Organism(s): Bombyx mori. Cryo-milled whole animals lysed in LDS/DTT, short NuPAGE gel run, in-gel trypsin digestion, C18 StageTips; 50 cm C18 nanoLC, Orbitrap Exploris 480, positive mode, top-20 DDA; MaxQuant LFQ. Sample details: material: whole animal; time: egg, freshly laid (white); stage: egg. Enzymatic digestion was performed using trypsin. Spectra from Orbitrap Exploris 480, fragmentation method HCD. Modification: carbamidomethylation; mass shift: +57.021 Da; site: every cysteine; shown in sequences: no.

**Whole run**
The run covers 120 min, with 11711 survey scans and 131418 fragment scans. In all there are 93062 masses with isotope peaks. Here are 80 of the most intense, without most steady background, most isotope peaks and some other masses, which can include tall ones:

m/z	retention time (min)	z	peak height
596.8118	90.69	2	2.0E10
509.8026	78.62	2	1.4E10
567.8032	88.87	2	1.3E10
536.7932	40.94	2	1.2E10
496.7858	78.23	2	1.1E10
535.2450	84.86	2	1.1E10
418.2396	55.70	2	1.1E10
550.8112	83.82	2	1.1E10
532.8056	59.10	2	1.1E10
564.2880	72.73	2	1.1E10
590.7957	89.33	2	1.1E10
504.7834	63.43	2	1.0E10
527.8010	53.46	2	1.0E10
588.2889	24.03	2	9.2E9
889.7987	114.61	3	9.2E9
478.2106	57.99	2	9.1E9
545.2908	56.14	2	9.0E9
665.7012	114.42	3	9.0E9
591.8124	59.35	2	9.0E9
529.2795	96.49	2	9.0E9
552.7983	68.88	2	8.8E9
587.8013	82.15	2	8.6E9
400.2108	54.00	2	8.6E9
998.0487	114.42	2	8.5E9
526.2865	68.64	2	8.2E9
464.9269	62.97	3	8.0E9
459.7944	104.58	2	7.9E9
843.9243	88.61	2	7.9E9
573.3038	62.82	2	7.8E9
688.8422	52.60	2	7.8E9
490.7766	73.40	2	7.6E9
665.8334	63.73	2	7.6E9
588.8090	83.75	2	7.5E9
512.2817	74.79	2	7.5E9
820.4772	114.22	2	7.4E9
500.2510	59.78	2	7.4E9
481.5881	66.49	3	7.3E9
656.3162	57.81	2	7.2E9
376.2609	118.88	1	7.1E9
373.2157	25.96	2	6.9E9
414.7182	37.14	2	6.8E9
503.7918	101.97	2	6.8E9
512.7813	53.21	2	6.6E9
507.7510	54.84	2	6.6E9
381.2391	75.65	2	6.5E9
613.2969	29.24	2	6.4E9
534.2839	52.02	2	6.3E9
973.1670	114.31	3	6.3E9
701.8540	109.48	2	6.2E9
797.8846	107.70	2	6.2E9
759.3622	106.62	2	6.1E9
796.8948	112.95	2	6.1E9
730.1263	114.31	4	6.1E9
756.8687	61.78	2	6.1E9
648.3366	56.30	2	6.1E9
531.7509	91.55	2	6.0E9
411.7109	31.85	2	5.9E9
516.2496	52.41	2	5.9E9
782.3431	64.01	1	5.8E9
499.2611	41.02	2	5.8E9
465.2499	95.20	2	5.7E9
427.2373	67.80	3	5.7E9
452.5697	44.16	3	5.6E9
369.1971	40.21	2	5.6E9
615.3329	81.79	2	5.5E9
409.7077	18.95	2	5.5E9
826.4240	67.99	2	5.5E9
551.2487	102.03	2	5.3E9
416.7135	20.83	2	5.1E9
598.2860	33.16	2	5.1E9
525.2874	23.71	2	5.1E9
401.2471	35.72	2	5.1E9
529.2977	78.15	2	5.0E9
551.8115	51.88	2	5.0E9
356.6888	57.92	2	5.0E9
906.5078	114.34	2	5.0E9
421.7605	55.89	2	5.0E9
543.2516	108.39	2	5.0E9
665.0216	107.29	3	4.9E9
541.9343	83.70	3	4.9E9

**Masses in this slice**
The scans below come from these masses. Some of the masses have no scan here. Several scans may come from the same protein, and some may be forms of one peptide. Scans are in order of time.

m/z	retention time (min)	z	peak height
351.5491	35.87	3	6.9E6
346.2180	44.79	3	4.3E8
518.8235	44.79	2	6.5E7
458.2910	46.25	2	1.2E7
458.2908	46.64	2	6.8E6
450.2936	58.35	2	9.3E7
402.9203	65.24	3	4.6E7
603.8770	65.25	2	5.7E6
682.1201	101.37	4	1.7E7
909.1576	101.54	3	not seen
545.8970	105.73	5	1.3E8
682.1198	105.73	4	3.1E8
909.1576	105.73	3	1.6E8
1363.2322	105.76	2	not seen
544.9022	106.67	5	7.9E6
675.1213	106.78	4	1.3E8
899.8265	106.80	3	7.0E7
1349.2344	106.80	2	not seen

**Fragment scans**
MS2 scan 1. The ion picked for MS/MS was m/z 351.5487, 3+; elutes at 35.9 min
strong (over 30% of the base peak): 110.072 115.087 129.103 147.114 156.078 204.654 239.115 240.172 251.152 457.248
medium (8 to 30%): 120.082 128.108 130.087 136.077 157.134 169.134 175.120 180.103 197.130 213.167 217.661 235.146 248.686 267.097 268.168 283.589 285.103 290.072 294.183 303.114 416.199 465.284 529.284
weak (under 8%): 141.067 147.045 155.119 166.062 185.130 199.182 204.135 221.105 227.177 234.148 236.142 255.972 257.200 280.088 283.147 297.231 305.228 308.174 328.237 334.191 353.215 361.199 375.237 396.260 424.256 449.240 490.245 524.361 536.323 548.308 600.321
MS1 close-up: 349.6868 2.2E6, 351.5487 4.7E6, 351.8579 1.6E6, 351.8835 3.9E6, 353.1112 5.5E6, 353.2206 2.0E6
Proposed sequence: KKPVALLM[Oxidation]H
Reliability: near certain, 99%
Source protein: Egg-specific protein (693022, Q17219)
Labelled peaks: 110.072: immonium H | 129.103: b2++ | 156.078: y1 | 239.115: y2-CH4SO | 240.172: b2-NH3 | 257.200: b2 | 268.168: internal PVA | 285.103: y2-H2O | 303.114: y2 | 396.260: internal KPVA | 416.199: y3 | 465.284: y4-CH4SO | 524.361: b5 | 529.284: y4 | 536.323: y5-CH4SO | 600.321: y5

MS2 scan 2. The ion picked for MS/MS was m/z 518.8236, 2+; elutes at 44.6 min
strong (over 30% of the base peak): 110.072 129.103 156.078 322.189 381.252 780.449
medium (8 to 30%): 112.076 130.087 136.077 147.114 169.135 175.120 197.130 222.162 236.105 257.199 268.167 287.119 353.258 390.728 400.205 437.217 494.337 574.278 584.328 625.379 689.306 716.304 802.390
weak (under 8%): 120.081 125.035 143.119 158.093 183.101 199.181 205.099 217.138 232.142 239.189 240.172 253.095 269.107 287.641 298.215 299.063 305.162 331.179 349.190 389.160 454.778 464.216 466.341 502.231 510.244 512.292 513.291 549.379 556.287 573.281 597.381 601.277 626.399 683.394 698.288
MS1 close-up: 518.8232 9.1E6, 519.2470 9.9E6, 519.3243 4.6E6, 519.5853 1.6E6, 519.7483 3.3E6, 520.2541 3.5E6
Relative to scan 1, the neutral mass is about 15.99 Da lighter. Shared peaks include scan 1's b2 and y1. Moved by the same mass: scan 1's y2 to 287.119, y3 to 400.205, y4 to 513.291, y5 to 584.328.
Proposed sequence: KKPVALLMH
Reliability: near certain, 99%
Source protein: Egg-specific protein (693022, Q17219)
Labelled peaks: 110.072: immonium H | 156.078: y1 | 239.189: b2-H2O | 240.172: b2-NH3 | 257.199: b2 | 268.167: internal PVA | 269.107: y2-H2O | 287.119: y2 | 298.215: internal ALL | 381.252: internal PVAL | 390.728: y7++ | 400.205: y3 | 454.778: y8++ | 494.337: internal PVALL | 513.291: y4 | 584.328: y5 | 625.379: internal PVALLM | 683.394: y6 | 780.449: y7

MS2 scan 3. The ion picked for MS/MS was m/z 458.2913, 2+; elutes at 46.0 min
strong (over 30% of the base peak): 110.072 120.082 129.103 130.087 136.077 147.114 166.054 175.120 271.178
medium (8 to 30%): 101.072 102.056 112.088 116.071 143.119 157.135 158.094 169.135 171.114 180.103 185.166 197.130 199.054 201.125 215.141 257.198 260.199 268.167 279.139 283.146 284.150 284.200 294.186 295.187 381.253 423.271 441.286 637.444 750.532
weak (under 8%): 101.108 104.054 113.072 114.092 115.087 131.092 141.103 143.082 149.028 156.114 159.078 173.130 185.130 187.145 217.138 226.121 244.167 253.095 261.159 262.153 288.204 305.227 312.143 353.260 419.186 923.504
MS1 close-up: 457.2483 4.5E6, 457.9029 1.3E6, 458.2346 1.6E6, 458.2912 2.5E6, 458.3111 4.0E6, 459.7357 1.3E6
Proposed sequence: KKPVALLM[Oxidation]
Reliability: long shot, 35%
Source protein: Egg-specific protein (693022, Q17219), if the peptide is right
Labelled peaks: 101.108: a1 | 102.056: y1-CH4SO | 104.054: immonium M | 166.054: y1 | 215.141: y2-CH4SO | 257.198: b2 | 279.139: y2 | 637.444: b6 | 750.532: b7

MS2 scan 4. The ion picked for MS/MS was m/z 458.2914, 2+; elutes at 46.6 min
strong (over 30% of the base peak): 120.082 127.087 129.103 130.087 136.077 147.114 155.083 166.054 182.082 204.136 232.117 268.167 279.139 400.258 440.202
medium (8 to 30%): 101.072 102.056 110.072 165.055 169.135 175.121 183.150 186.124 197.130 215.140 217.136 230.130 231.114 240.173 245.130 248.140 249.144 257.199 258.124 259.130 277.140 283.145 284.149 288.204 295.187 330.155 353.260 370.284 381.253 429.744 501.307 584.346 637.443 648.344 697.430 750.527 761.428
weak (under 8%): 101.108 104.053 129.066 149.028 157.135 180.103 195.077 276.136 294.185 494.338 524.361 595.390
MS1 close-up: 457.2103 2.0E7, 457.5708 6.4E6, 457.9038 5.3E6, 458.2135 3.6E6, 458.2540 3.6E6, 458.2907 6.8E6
Against scan 1, this peptide measures about 137.06 Da lighter. Shared peaks include scan 1's b2 and b5. Shifted by that mass: that scan's y2 to 166.054 (y1 here), y3 to 279.139 (y2 here).
Proposed sequence: KKPVALLM[Oxidation]
Reliability: near certain, 98%
Source protein: Egg-specific protein (693022, Q17219)
Labelled peaks: 101.108: a1 | 102.056: y1-CH4SO | 104.053: immonium M | 166.054: y1 | 215.140: y2-CH4SO | 240.173: b2-NH3 | 257.199: b2 | 279.139: y2 | 524.361: b5 | 637.443: b6 | 750.527: b7

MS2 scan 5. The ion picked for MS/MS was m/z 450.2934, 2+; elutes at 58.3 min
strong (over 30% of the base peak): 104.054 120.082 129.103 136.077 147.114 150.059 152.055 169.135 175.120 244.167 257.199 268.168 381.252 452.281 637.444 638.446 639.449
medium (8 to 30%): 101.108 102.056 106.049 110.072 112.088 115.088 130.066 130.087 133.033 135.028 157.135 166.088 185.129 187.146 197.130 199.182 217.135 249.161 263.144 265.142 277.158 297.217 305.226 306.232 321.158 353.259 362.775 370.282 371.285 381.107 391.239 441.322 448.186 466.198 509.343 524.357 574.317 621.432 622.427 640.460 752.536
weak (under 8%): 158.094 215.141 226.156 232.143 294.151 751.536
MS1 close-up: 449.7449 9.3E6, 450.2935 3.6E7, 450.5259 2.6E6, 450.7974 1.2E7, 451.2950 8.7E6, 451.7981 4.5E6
Compared with scan 4, this peptide measures about 16.00 Da lighter. Recurring here: scan 4's b2, b5 and b6. Shifted by that mass: that scan's y1 to 150.059, y2 to 263.144.
Proposed sequence: KKPVALLM
Reliability: very likely, 95%
Source protein: Egg-specific protein (693022, Q17219)
Labelled peaks: 101.108: a1 | 104.054: immonium M | 150.059: y1 | 257.199: b2 | 263.144: y2 | 524.357: b5 | 637.444: b6

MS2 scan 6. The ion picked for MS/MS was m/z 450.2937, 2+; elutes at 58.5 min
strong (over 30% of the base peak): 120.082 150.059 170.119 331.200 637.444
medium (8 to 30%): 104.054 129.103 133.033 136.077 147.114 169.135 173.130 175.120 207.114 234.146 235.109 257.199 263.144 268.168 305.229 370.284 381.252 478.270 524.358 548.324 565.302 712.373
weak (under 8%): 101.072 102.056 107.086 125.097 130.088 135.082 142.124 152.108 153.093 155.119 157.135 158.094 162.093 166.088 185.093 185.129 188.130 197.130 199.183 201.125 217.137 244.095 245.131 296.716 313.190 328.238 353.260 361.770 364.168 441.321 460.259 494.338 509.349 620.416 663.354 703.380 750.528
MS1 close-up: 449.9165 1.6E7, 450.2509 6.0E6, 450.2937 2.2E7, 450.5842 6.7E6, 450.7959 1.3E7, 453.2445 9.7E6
The same precursor as scan 5 and at about the same time. The peaks in common include that scan's b2, b5, b6, y1 and y2.
Proposed sequence: KKPVALLM
Reliability: very likely, 95%
Source protein: Egg-specific protein (693022, Q17219)
Labelled peaks: 104.054: immonium M | 150.059: y1 | 257.199: b2 | 263.144: y2 | 524.358: b5 | 620.416: b6-NH3 | 637.444: b6 | 750.528: b7

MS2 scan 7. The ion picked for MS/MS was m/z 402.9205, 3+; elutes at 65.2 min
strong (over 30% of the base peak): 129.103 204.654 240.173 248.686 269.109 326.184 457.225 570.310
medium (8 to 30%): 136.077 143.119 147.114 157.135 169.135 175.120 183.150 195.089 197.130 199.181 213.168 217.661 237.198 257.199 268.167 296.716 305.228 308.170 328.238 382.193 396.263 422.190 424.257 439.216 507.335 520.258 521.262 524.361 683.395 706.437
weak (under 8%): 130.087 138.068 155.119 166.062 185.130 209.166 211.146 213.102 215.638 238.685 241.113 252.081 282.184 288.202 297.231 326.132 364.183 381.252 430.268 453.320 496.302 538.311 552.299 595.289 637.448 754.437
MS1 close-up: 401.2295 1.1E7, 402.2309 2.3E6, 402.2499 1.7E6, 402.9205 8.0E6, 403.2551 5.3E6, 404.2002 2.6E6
Against scan 2, this peptide measures about 170.11 Da heavier. The peaks in common include that scan's b2. Moved by the same mass: scan 2's y1 to 326.184 (y3 here), y2 to 457.225 (y4 here), y3 to 570.310 (y5 here), y4 to 683.395 (y6 here), y5 to 754.437 (y7 here).
Proposed sequence: KKPVALLMHGL
Reliability: near certain, 99%
Source protein: Egg-specific protein (693022, Q17219)
Labelled peaks: 129.103: b2++ | 240.173: b2-NH3 | 257.199: b2 | 268.167: internal PVA | 326.132: internal MHG | 326.184: y3 | 381.252: internal PVAL | 382.193: internal LMH | 396.263: internal KPVA | 439.216: y4-H2O | 453.320: b4 | 457.225: y4 | 507.335: b5-NH3 | 524.361: b5 | 570.310: y5 | 637.448: b6 | 683.395: y6 | 754.437: y7

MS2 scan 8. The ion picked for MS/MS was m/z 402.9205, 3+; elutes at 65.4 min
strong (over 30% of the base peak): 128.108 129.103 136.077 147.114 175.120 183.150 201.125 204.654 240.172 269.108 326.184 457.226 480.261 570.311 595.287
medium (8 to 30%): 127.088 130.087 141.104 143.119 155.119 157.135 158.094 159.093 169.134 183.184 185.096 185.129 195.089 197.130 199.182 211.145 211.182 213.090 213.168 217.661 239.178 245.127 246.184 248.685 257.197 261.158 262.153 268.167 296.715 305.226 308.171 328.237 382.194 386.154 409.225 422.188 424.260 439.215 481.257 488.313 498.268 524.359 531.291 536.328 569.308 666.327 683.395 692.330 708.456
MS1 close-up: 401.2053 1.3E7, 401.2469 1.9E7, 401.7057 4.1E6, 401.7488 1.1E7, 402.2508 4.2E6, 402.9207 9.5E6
Same precursor as scan 7 and at about the same time. Shared peaks include scan 7's b2, b2++, b5, y3, y4, y5 and y6.
Proposed sequence: KKPVALLMHGL
Reliability: near certain, 99%
Source protein: Egg-specific protein (693022, Q17219)
Labelled peaks: 129.103: b2++ | 240.172: b2-NH3 | 257.197: b2 | 268.167: internal PVA | 308.171: y3-H2O | 326.184: y3 | 382.194: internal LMH | 439.215: y4-H2O | 457.226: y4 | 524.359: b5 | 570.311: y5 | 683.395: y6

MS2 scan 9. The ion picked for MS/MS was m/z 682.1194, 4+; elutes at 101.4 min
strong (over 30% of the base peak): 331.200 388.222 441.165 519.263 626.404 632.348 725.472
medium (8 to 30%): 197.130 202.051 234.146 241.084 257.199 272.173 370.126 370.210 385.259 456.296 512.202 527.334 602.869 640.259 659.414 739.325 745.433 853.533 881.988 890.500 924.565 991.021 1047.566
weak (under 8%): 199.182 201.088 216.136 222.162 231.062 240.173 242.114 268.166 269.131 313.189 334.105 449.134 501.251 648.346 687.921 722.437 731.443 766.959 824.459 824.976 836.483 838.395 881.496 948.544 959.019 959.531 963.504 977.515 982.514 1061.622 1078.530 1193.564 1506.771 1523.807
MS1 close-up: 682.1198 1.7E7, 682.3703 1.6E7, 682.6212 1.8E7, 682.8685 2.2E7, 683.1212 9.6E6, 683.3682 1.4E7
Proposed sequence: KKPVALLM[Oxidation]HGLLGSADDW[Dioxidation]LLMGPSK
Reliability: likely, 75%
Alternative assignments: KKPVALLMH[Oxidation]GLLGSADDW[Dioxidation]LLMGPSK (long shot, 10%)
Source protein: Egg-specific protein (693022, Q17219)
Labelled peaks for the first candidate: 197.130: internal PV | 216.136: y2-H2O | 231.062: internal DD | 234.146: y2 | 240.173: b2-NH3 | 242.114: internal GPS | 257.199: b2 | 268.166: internal PVA | 313.189: y3-H2O | 331.200: y3 | 334.105: internal DW[Dioxidation] | 370.210: y4-H2O | 388.222: y4 | 449.134: internal DDW[Dioxidation] | 501.251: y5-H2O | 519.263: y5 | 602.869: b11++ | 632.348: y6 | 659.414: b12++ | 687.921: b13++ | 722.437: b14-H2O++ | 731.443: b14++ | 745.433: y7 | 766.959: b15++ | 881.988: b17++ | 963.504: y8 | 982.514: b18-NH3++ | 991.021: b18++ | 1047.566: b19++ | 1078.530: y9 | 1193.564: y10

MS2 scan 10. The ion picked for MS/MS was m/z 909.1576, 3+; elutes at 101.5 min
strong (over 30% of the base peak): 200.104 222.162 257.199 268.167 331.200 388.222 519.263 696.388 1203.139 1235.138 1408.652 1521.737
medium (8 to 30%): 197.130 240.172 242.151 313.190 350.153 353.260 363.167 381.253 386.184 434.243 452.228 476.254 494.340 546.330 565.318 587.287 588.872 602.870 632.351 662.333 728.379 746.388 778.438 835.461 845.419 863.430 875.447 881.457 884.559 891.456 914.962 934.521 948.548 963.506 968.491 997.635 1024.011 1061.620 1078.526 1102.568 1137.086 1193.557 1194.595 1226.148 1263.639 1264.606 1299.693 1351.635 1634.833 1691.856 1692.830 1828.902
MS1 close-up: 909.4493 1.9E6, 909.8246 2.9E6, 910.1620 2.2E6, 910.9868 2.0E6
Proposed sequence: KKPVALLM[Oxidation]HGLLGSADDW[Dioxidation]LLMGPSK
Reliability: very likely, 85%
Source protein: Egg-specific protein (693022, Q17219)
Labelled peaks: 197.130: internal PV | 240.172: b2-NH3 | 257.199: b2 | 268.167: internal PVA | 313.190: y3-H2O | 331.200: y3 | 381.253: internal PVAL | 388.222: y4 | 494.340: internal PVALL | 519.263: y5 | 546.330: b10++ | 602.870: b11++ | 632.351: y6 | 914.962: y17++ | 963.506: y8 | 1078.526: y9 | 1137.086: y21++ | 1193.557: y10 | 1203.139: y23-CH4SO++ | 1226.148: y23-H2O++ | 1235.138: y23++ | 1264.606: y11 | 1351.635: y12 | 1408.652: y13 | 1521.737: y14 | 1634.833: y15 | 1691.856: y16 | 1828.902: y17

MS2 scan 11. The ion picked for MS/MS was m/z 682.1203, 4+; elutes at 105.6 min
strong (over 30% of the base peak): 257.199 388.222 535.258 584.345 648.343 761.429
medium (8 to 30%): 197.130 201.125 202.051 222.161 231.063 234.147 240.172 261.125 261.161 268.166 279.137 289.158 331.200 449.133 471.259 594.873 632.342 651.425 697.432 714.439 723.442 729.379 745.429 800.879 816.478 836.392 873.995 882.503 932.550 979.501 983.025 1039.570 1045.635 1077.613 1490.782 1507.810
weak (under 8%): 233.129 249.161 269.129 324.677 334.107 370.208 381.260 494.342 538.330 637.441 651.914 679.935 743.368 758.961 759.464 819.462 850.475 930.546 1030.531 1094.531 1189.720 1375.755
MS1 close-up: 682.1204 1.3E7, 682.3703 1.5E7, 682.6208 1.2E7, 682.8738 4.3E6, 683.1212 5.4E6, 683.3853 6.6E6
Same neutral mass as scan 10, in a different charge state, but 4 min later. A modification may sit on another residue here, which would move the fragments between the two sites. Shared peaks include that scan's b2, y3 and y4.
Proposed sequence: KKPVALLMHGLLGSADDW[Dioxidation]LLM[Oxidation]GPSK
Reliability: very likely, 90%
Source protein: Egg-specific protein (693022, Q17219)
Labelled peaks: 197.130: internal PV | 231.063: internal DD | 234.147: y2 | 240.172: b2-NH3 | 257.199: b2 | 268.166: internal PVA | 324.677: y6++ | 331.200: y3 | 334.107: internal DW[Dioxidation] | 370.208: y4-H2O | 388.222: y4 | 449.133: internal DDW[Dioxidation] | 471.259: y5-CH4SO | 494.342: internal PVALL | 535.258: y5 | 538.330: b10++ | 584.345: y6-CH4SO | 594.873: b11++ | 637.441: b6 | 648.343: y6 | 697.432: y7-CH4SO | 714.439: b14-H2O++ | 723.442: b14++ | 758.961: b15++ | 759.464: b15++ M+1 | 761.429: y7 | 816.478: b16++ | 873.995: b17++ | 979.501: y8 | 983.025: b18++ | 1030.531: y9-CH4SO | 1039.570: b19++ | 1094.531: y9

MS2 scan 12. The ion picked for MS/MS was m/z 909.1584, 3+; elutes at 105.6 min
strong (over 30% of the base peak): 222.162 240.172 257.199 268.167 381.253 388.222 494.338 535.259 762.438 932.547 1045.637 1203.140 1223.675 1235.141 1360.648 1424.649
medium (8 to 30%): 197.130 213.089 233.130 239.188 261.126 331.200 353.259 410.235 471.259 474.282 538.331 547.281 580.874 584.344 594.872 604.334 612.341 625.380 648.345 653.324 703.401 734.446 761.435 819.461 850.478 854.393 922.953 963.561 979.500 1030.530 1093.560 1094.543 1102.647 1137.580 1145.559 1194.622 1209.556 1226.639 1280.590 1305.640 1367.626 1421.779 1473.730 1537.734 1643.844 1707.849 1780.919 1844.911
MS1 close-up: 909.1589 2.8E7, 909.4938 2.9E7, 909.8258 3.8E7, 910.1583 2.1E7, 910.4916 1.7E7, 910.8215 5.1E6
Same neutral mass as scan 11, in a different charge state and at about the same time. Shared peaks include scan 11's b10++, b11++, y3, y4, y5, y6, y7 and y8.
Proposed sequence: KKPVALLMHGLLGSADDW[Dioxidation]LLM[Oxidation]GPSK
Reliability: very likely, 90%
Source protein: Egg-specific protein (693022, Q17219)
Labelled peaks: 197.130: internal PV | 239.188: b2-H2O | 240.172: b2-NH3 | 257.199: b2 | 268.167: internal PVA | 331.200: y3 | 381.253: internal PVAL | 388.222: y4 | 471.259: y5-CH4SO | 494.338: internal PVALL | 535.259: y5 | 538.331: b10++ | 584.344: y6-CH4SO | 594.872: b11++ | 625.380: internal PVALLM | 648.345: y6 | 761.435: y7 | 922.953: y17++ | 979.500: y8 | 1030.530: y9-CH4SO | 1145.559: y10-CH4SO | 1203.140: y23-CH4SO++ | 1209.556: y10 | 1235.141: y23++ | 1280.590: y11 | 1360.648: y13-CH4SO | 1367.626: y12 | 1424.649: y13 | 1473.730: y14-CH4SO | 1537.734: y14 | 1643.844: y16-CH4SO | 1707.849: y16 | 1844.911: y17

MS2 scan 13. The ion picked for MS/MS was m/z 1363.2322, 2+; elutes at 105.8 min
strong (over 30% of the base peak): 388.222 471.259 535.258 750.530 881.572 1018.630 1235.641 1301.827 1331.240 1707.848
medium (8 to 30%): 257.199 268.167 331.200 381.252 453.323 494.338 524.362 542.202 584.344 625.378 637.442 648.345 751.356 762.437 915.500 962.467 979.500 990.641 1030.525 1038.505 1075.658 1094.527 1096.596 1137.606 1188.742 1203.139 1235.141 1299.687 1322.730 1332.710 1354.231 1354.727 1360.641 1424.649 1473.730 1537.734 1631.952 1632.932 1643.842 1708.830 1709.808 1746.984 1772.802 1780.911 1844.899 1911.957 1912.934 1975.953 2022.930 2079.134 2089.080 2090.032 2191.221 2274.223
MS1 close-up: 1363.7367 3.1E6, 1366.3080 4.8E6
Same neutral mass as scan 10, in a different charge state, but 4 min later. A modification may sit on another residue here, which would move the fragments between the two sites. Shared peaks include that scan's b2, y3, y4 and y23++.
Proposed sequence: KKPVALLMHGLLGSADDW[Dioxidation]LLM[Oxidation]GPSK
Reliability: very likely, 90%
Source protein: Egg-specific protein (693022, Q17219)
Labelled peaks: 257.199: b2 | 268.167: internal PVA | 331.200: y3 | 381.252: internal PVAL | 388.222: y4 | 453.323: b4 | 471.259: y5-CH4SO | 494.338: internal PVALL | 524.362: b5 | 535.258: y5 | 584.344: y6-CH4SO | 625.378: internal PVALLM | 637.442: b6 | 648.345: y6 | 750.530: b7 | 881.572: b8 | 915.500: y8-CH4SO | 962.467: y8-NH3 | 979.500: y8 | 990.641: a9 | 1018.630: b9 | 1030.525: y9-CH4SO | 1075.658: b10 | 1094.527: y9 | 1188.742: b11 | 1203.139: y23-CH4SO++ | 1235.141: y23++ | 1235.641: y23++ M+1 | 1301.827: b12 | 1331.240: p-CH4SO++ | 1354.231: p-H2O++ | 1354.727: p-NH3++ | 1424.649: y13 | 1473.730: y14-CH4SO | 1537.734: y14 | 1631.952: b16 | 1643.842: y16-CH4SO | 1707.848: y16 | 1746.984: b17 | 1780.911: y17-CH4SO | 1844.899: y17 | 1975.953: y18 | 2191.221: b20

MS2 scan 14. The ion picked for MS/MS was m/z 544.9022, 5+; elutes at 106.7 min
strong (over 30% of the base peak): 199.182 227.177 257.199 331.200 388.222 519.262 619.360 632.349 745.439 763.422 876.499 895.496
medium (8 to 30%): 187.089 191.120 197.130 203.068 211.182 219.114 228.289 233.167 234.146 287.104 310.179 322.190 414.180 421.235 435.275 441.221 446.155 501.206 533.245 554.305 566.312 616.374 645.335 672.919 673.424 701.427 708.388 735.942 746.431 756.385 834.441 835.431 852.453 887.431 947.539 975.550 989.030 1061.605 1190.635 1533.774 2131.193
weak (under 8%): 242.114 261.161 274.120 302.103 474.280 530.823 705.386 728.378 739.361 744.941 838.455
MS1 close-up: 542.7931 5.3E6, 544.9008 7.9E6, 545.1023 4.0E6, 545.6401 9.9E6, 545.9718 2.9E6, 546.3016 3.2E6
Proposed sequence: none found

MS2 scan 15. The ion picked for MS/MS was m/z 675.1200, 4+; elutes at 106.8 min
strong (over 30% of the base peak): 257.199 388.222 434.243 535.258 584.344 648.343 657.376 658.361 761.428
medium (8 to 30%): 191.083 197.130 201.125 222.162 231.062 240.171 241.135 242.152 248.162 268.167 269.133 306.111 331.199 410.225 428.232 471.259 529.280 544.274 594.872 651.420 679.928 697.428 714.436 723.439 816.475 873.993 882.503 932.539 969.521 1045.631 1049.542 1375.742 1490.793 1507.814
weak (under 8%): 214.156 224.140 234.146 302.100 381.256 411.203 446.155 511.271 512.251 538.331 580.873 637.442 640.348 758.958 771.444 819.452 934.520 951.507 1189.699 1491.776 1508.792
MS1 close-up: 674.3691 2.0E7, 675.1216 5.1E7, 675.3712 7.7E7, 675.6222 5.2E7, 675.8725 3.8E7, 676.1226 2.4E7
Relative to scan 13, the neutral mass is about 28.00 Da lighter. Shared peaks include that scan's b2, b6, y3, y4, y5 and y6. Moved by the same mass: that scan's y8 to 951.507.
Proposed sequence: KKPVALLMHGLLGSADDW[Trp->Kynurenin]LLM[Oxidation]GPSK
Reliability: very likely, 90%
Source protein: Egg-specific protein (693022, Q17219)
Labelled peaks: 234.146: y2 | 240.171: b2-NH3 | 257.199: b2 | 268.167: internal PVA | 302.100: internal ADD | 331.199: y3 | 388.222: y4 | 471.259: y5-CH4SO | 535.258: y5 | 538.331: b10++ | 584.344: y6-CH4SO | 594.872: b11++ | 637.442: b6 | 648.343: y6 | 651.420: b12++ | 679.928: b13++ | 697.428: y7-CH4SO | 714.436: b14-H2O++ | 723.439: b14++ | 758.958: b15++ | 761.428: y7 | 816.475: b16++ | 873.993: b17++ | 951.507: y8

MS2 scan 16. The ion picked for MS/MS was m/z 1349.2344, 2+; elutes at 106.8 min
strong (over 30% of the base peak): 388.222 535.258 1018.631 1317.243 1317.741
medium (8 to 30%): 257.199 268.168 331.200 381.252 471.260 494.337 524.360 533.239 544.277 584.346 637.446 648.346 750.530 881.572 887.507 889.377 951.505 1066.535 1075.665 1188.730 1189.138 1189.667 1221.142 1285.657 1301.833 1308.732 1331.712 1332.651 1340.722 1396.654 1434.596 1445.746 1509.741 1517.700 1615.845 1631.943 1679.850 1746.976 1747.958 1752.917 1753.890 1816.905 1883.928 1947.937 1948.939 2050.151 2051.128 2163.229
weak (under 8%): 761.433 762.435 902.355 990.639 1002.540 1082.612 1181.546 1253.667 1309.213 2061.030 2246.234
The same neutral mass as scan 15, at another charge and at about the same time. Recurring here: scan 15's b2, b6, y3, y4, y5, y6, y7 and y8.
Proposed sequence: KKPVALLMHGLLGSADDW[Trp->Kynurenin]LLM[Oxidation]GPSK
Reliability: very likely, 90%
Source protein: Egg-specific protein (693022, Q17219)
Labelled peaks: 257.199: b2 | 268.168: internal PVA | 331.200: y3 | 381.252: internal PVAL | 388.222: y4 | 471.260: y5-CH4SO | 494.337: internal PVALL | 524.360: b5 | 535.258: y5 | 584.346: y6-CH4SO | 637.446: b6 | 648.346: y6 | 750.530: b7 | 761.433: y7 | 881.572: b8 | 887.507: y8-CH4SO | 951.505: y8 | 990.639: a9 | 1002.540: y9-CH4SO | 1018.631: b9 | 1066.535: y9 | 1075.665: b10 | 1188.730: b11 | 1189.138: y23-CH4SO++ | 1221.142: y23++ | 1301.833: b12 | 1317.243: p-CH4SO++ | 1317.741: p-CH4SO++ M+1 | 1332.651: y13-CH4SO | 1340.722: p-NH3++ | 1396.654: y13 | 1445.746: y14-CH4SO | 1509.741: y14 | 1615.845: y16-CH4SO | 1631.943: b16 | 1679.850: y16 | 1746.976: b17 | 1752.917: y17-CH4SO | 1816.905: y17 | 1947.937: y18 | 1948.939: y18 M+1 | 2050.151: b19 | 2061.030: y19 | 2163.229: b20

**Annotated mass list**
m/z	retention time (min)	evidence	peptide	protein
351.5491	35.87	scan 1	KKPVALLM[Oxidation]H	Egg-specific protein (Q17219)
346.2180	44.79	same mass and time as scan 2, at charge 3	KKPVALLMH	Egg-specific protein (Q17219)
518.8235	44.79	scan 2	KKPVALLMH	Egg-specific protein (Q17219)
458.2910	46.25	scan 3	KKPVALLM[Oxidation] (only a guess)	Egg-specific protein (Q17219), if the peptide is right
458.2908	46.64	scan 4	KKPVALLM[Oxidation]	Egg-specific protein (Q17219)
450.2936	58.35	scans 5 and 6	KKPVALLM	Egg-specific protein (Q17219)
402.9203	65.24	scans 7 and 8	KKPVALLMHGL	Egg-specific protein (Q17219)
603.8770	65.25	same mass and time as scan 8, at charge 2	KKPVALLMHGL	Egg-specific protein (Q17219)
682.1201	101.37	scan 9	KKPVALLM[Oxidation]HGLLGSADDW[Dioxidation]LLMGPSK (site uncertain)	Egg-specific protein (Q17219)
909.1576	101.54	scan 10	KKPVALLM[Oxidation]HGLLGSADDW[Dioxidation]LLMGPSK	Egg-specific protein (Q17219)
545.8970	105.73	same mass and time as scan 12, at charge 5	KKPVALLMHGLLGSADDW[Dioxidation]LLM[Oxidation]GPSK	Egg-specific protein (Q17219)
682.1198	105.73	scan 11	KKPVALLMHGLLGSADDW[Dioxidation]LLM[Oxidation]GPSK	Egg-specific protein (Q17219)
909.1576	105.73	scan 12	KKPVALLMHGLLGSADDW[Dioxidation]LLM[Oxidation]GPSK	Egg-specific protein (Q17219)
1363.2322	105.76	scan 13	KKPVALLMHGLLGSADDW[Dioxidation]LLM[Oxidation]GPSK	Egg-specific protein (Q17219)
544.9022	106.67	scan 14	no label	-
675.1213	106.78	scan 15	KKPVALLMHGLLGSADDW[Trp->Kynurenin]LLM[Oxidation]GPSK	Egg-specific protein (Q17219)
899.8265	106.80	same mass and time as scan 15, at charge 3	KKPVALLMHGLLGSADDW[Trp->Kynurenin]LLM[Oxidation]GPSK	Egg-specific protein (Q17219)
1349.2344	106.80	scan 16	KKPVALLMHGLLGSADDW[Trp->Kynurenin]LLM[Oxidation]GPSK	Egg-specific protein (Q17219)

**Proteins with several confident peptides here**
- Scans 1, 2, 4, 5, 6, 7, 8, 9, 10, 11, 12, 13, 15 and 16: 4 peptides of Egg-specific protein (693022, Q17219). These scans cover residues 232-256 of its 559 residues. Scan 3 may belong here too.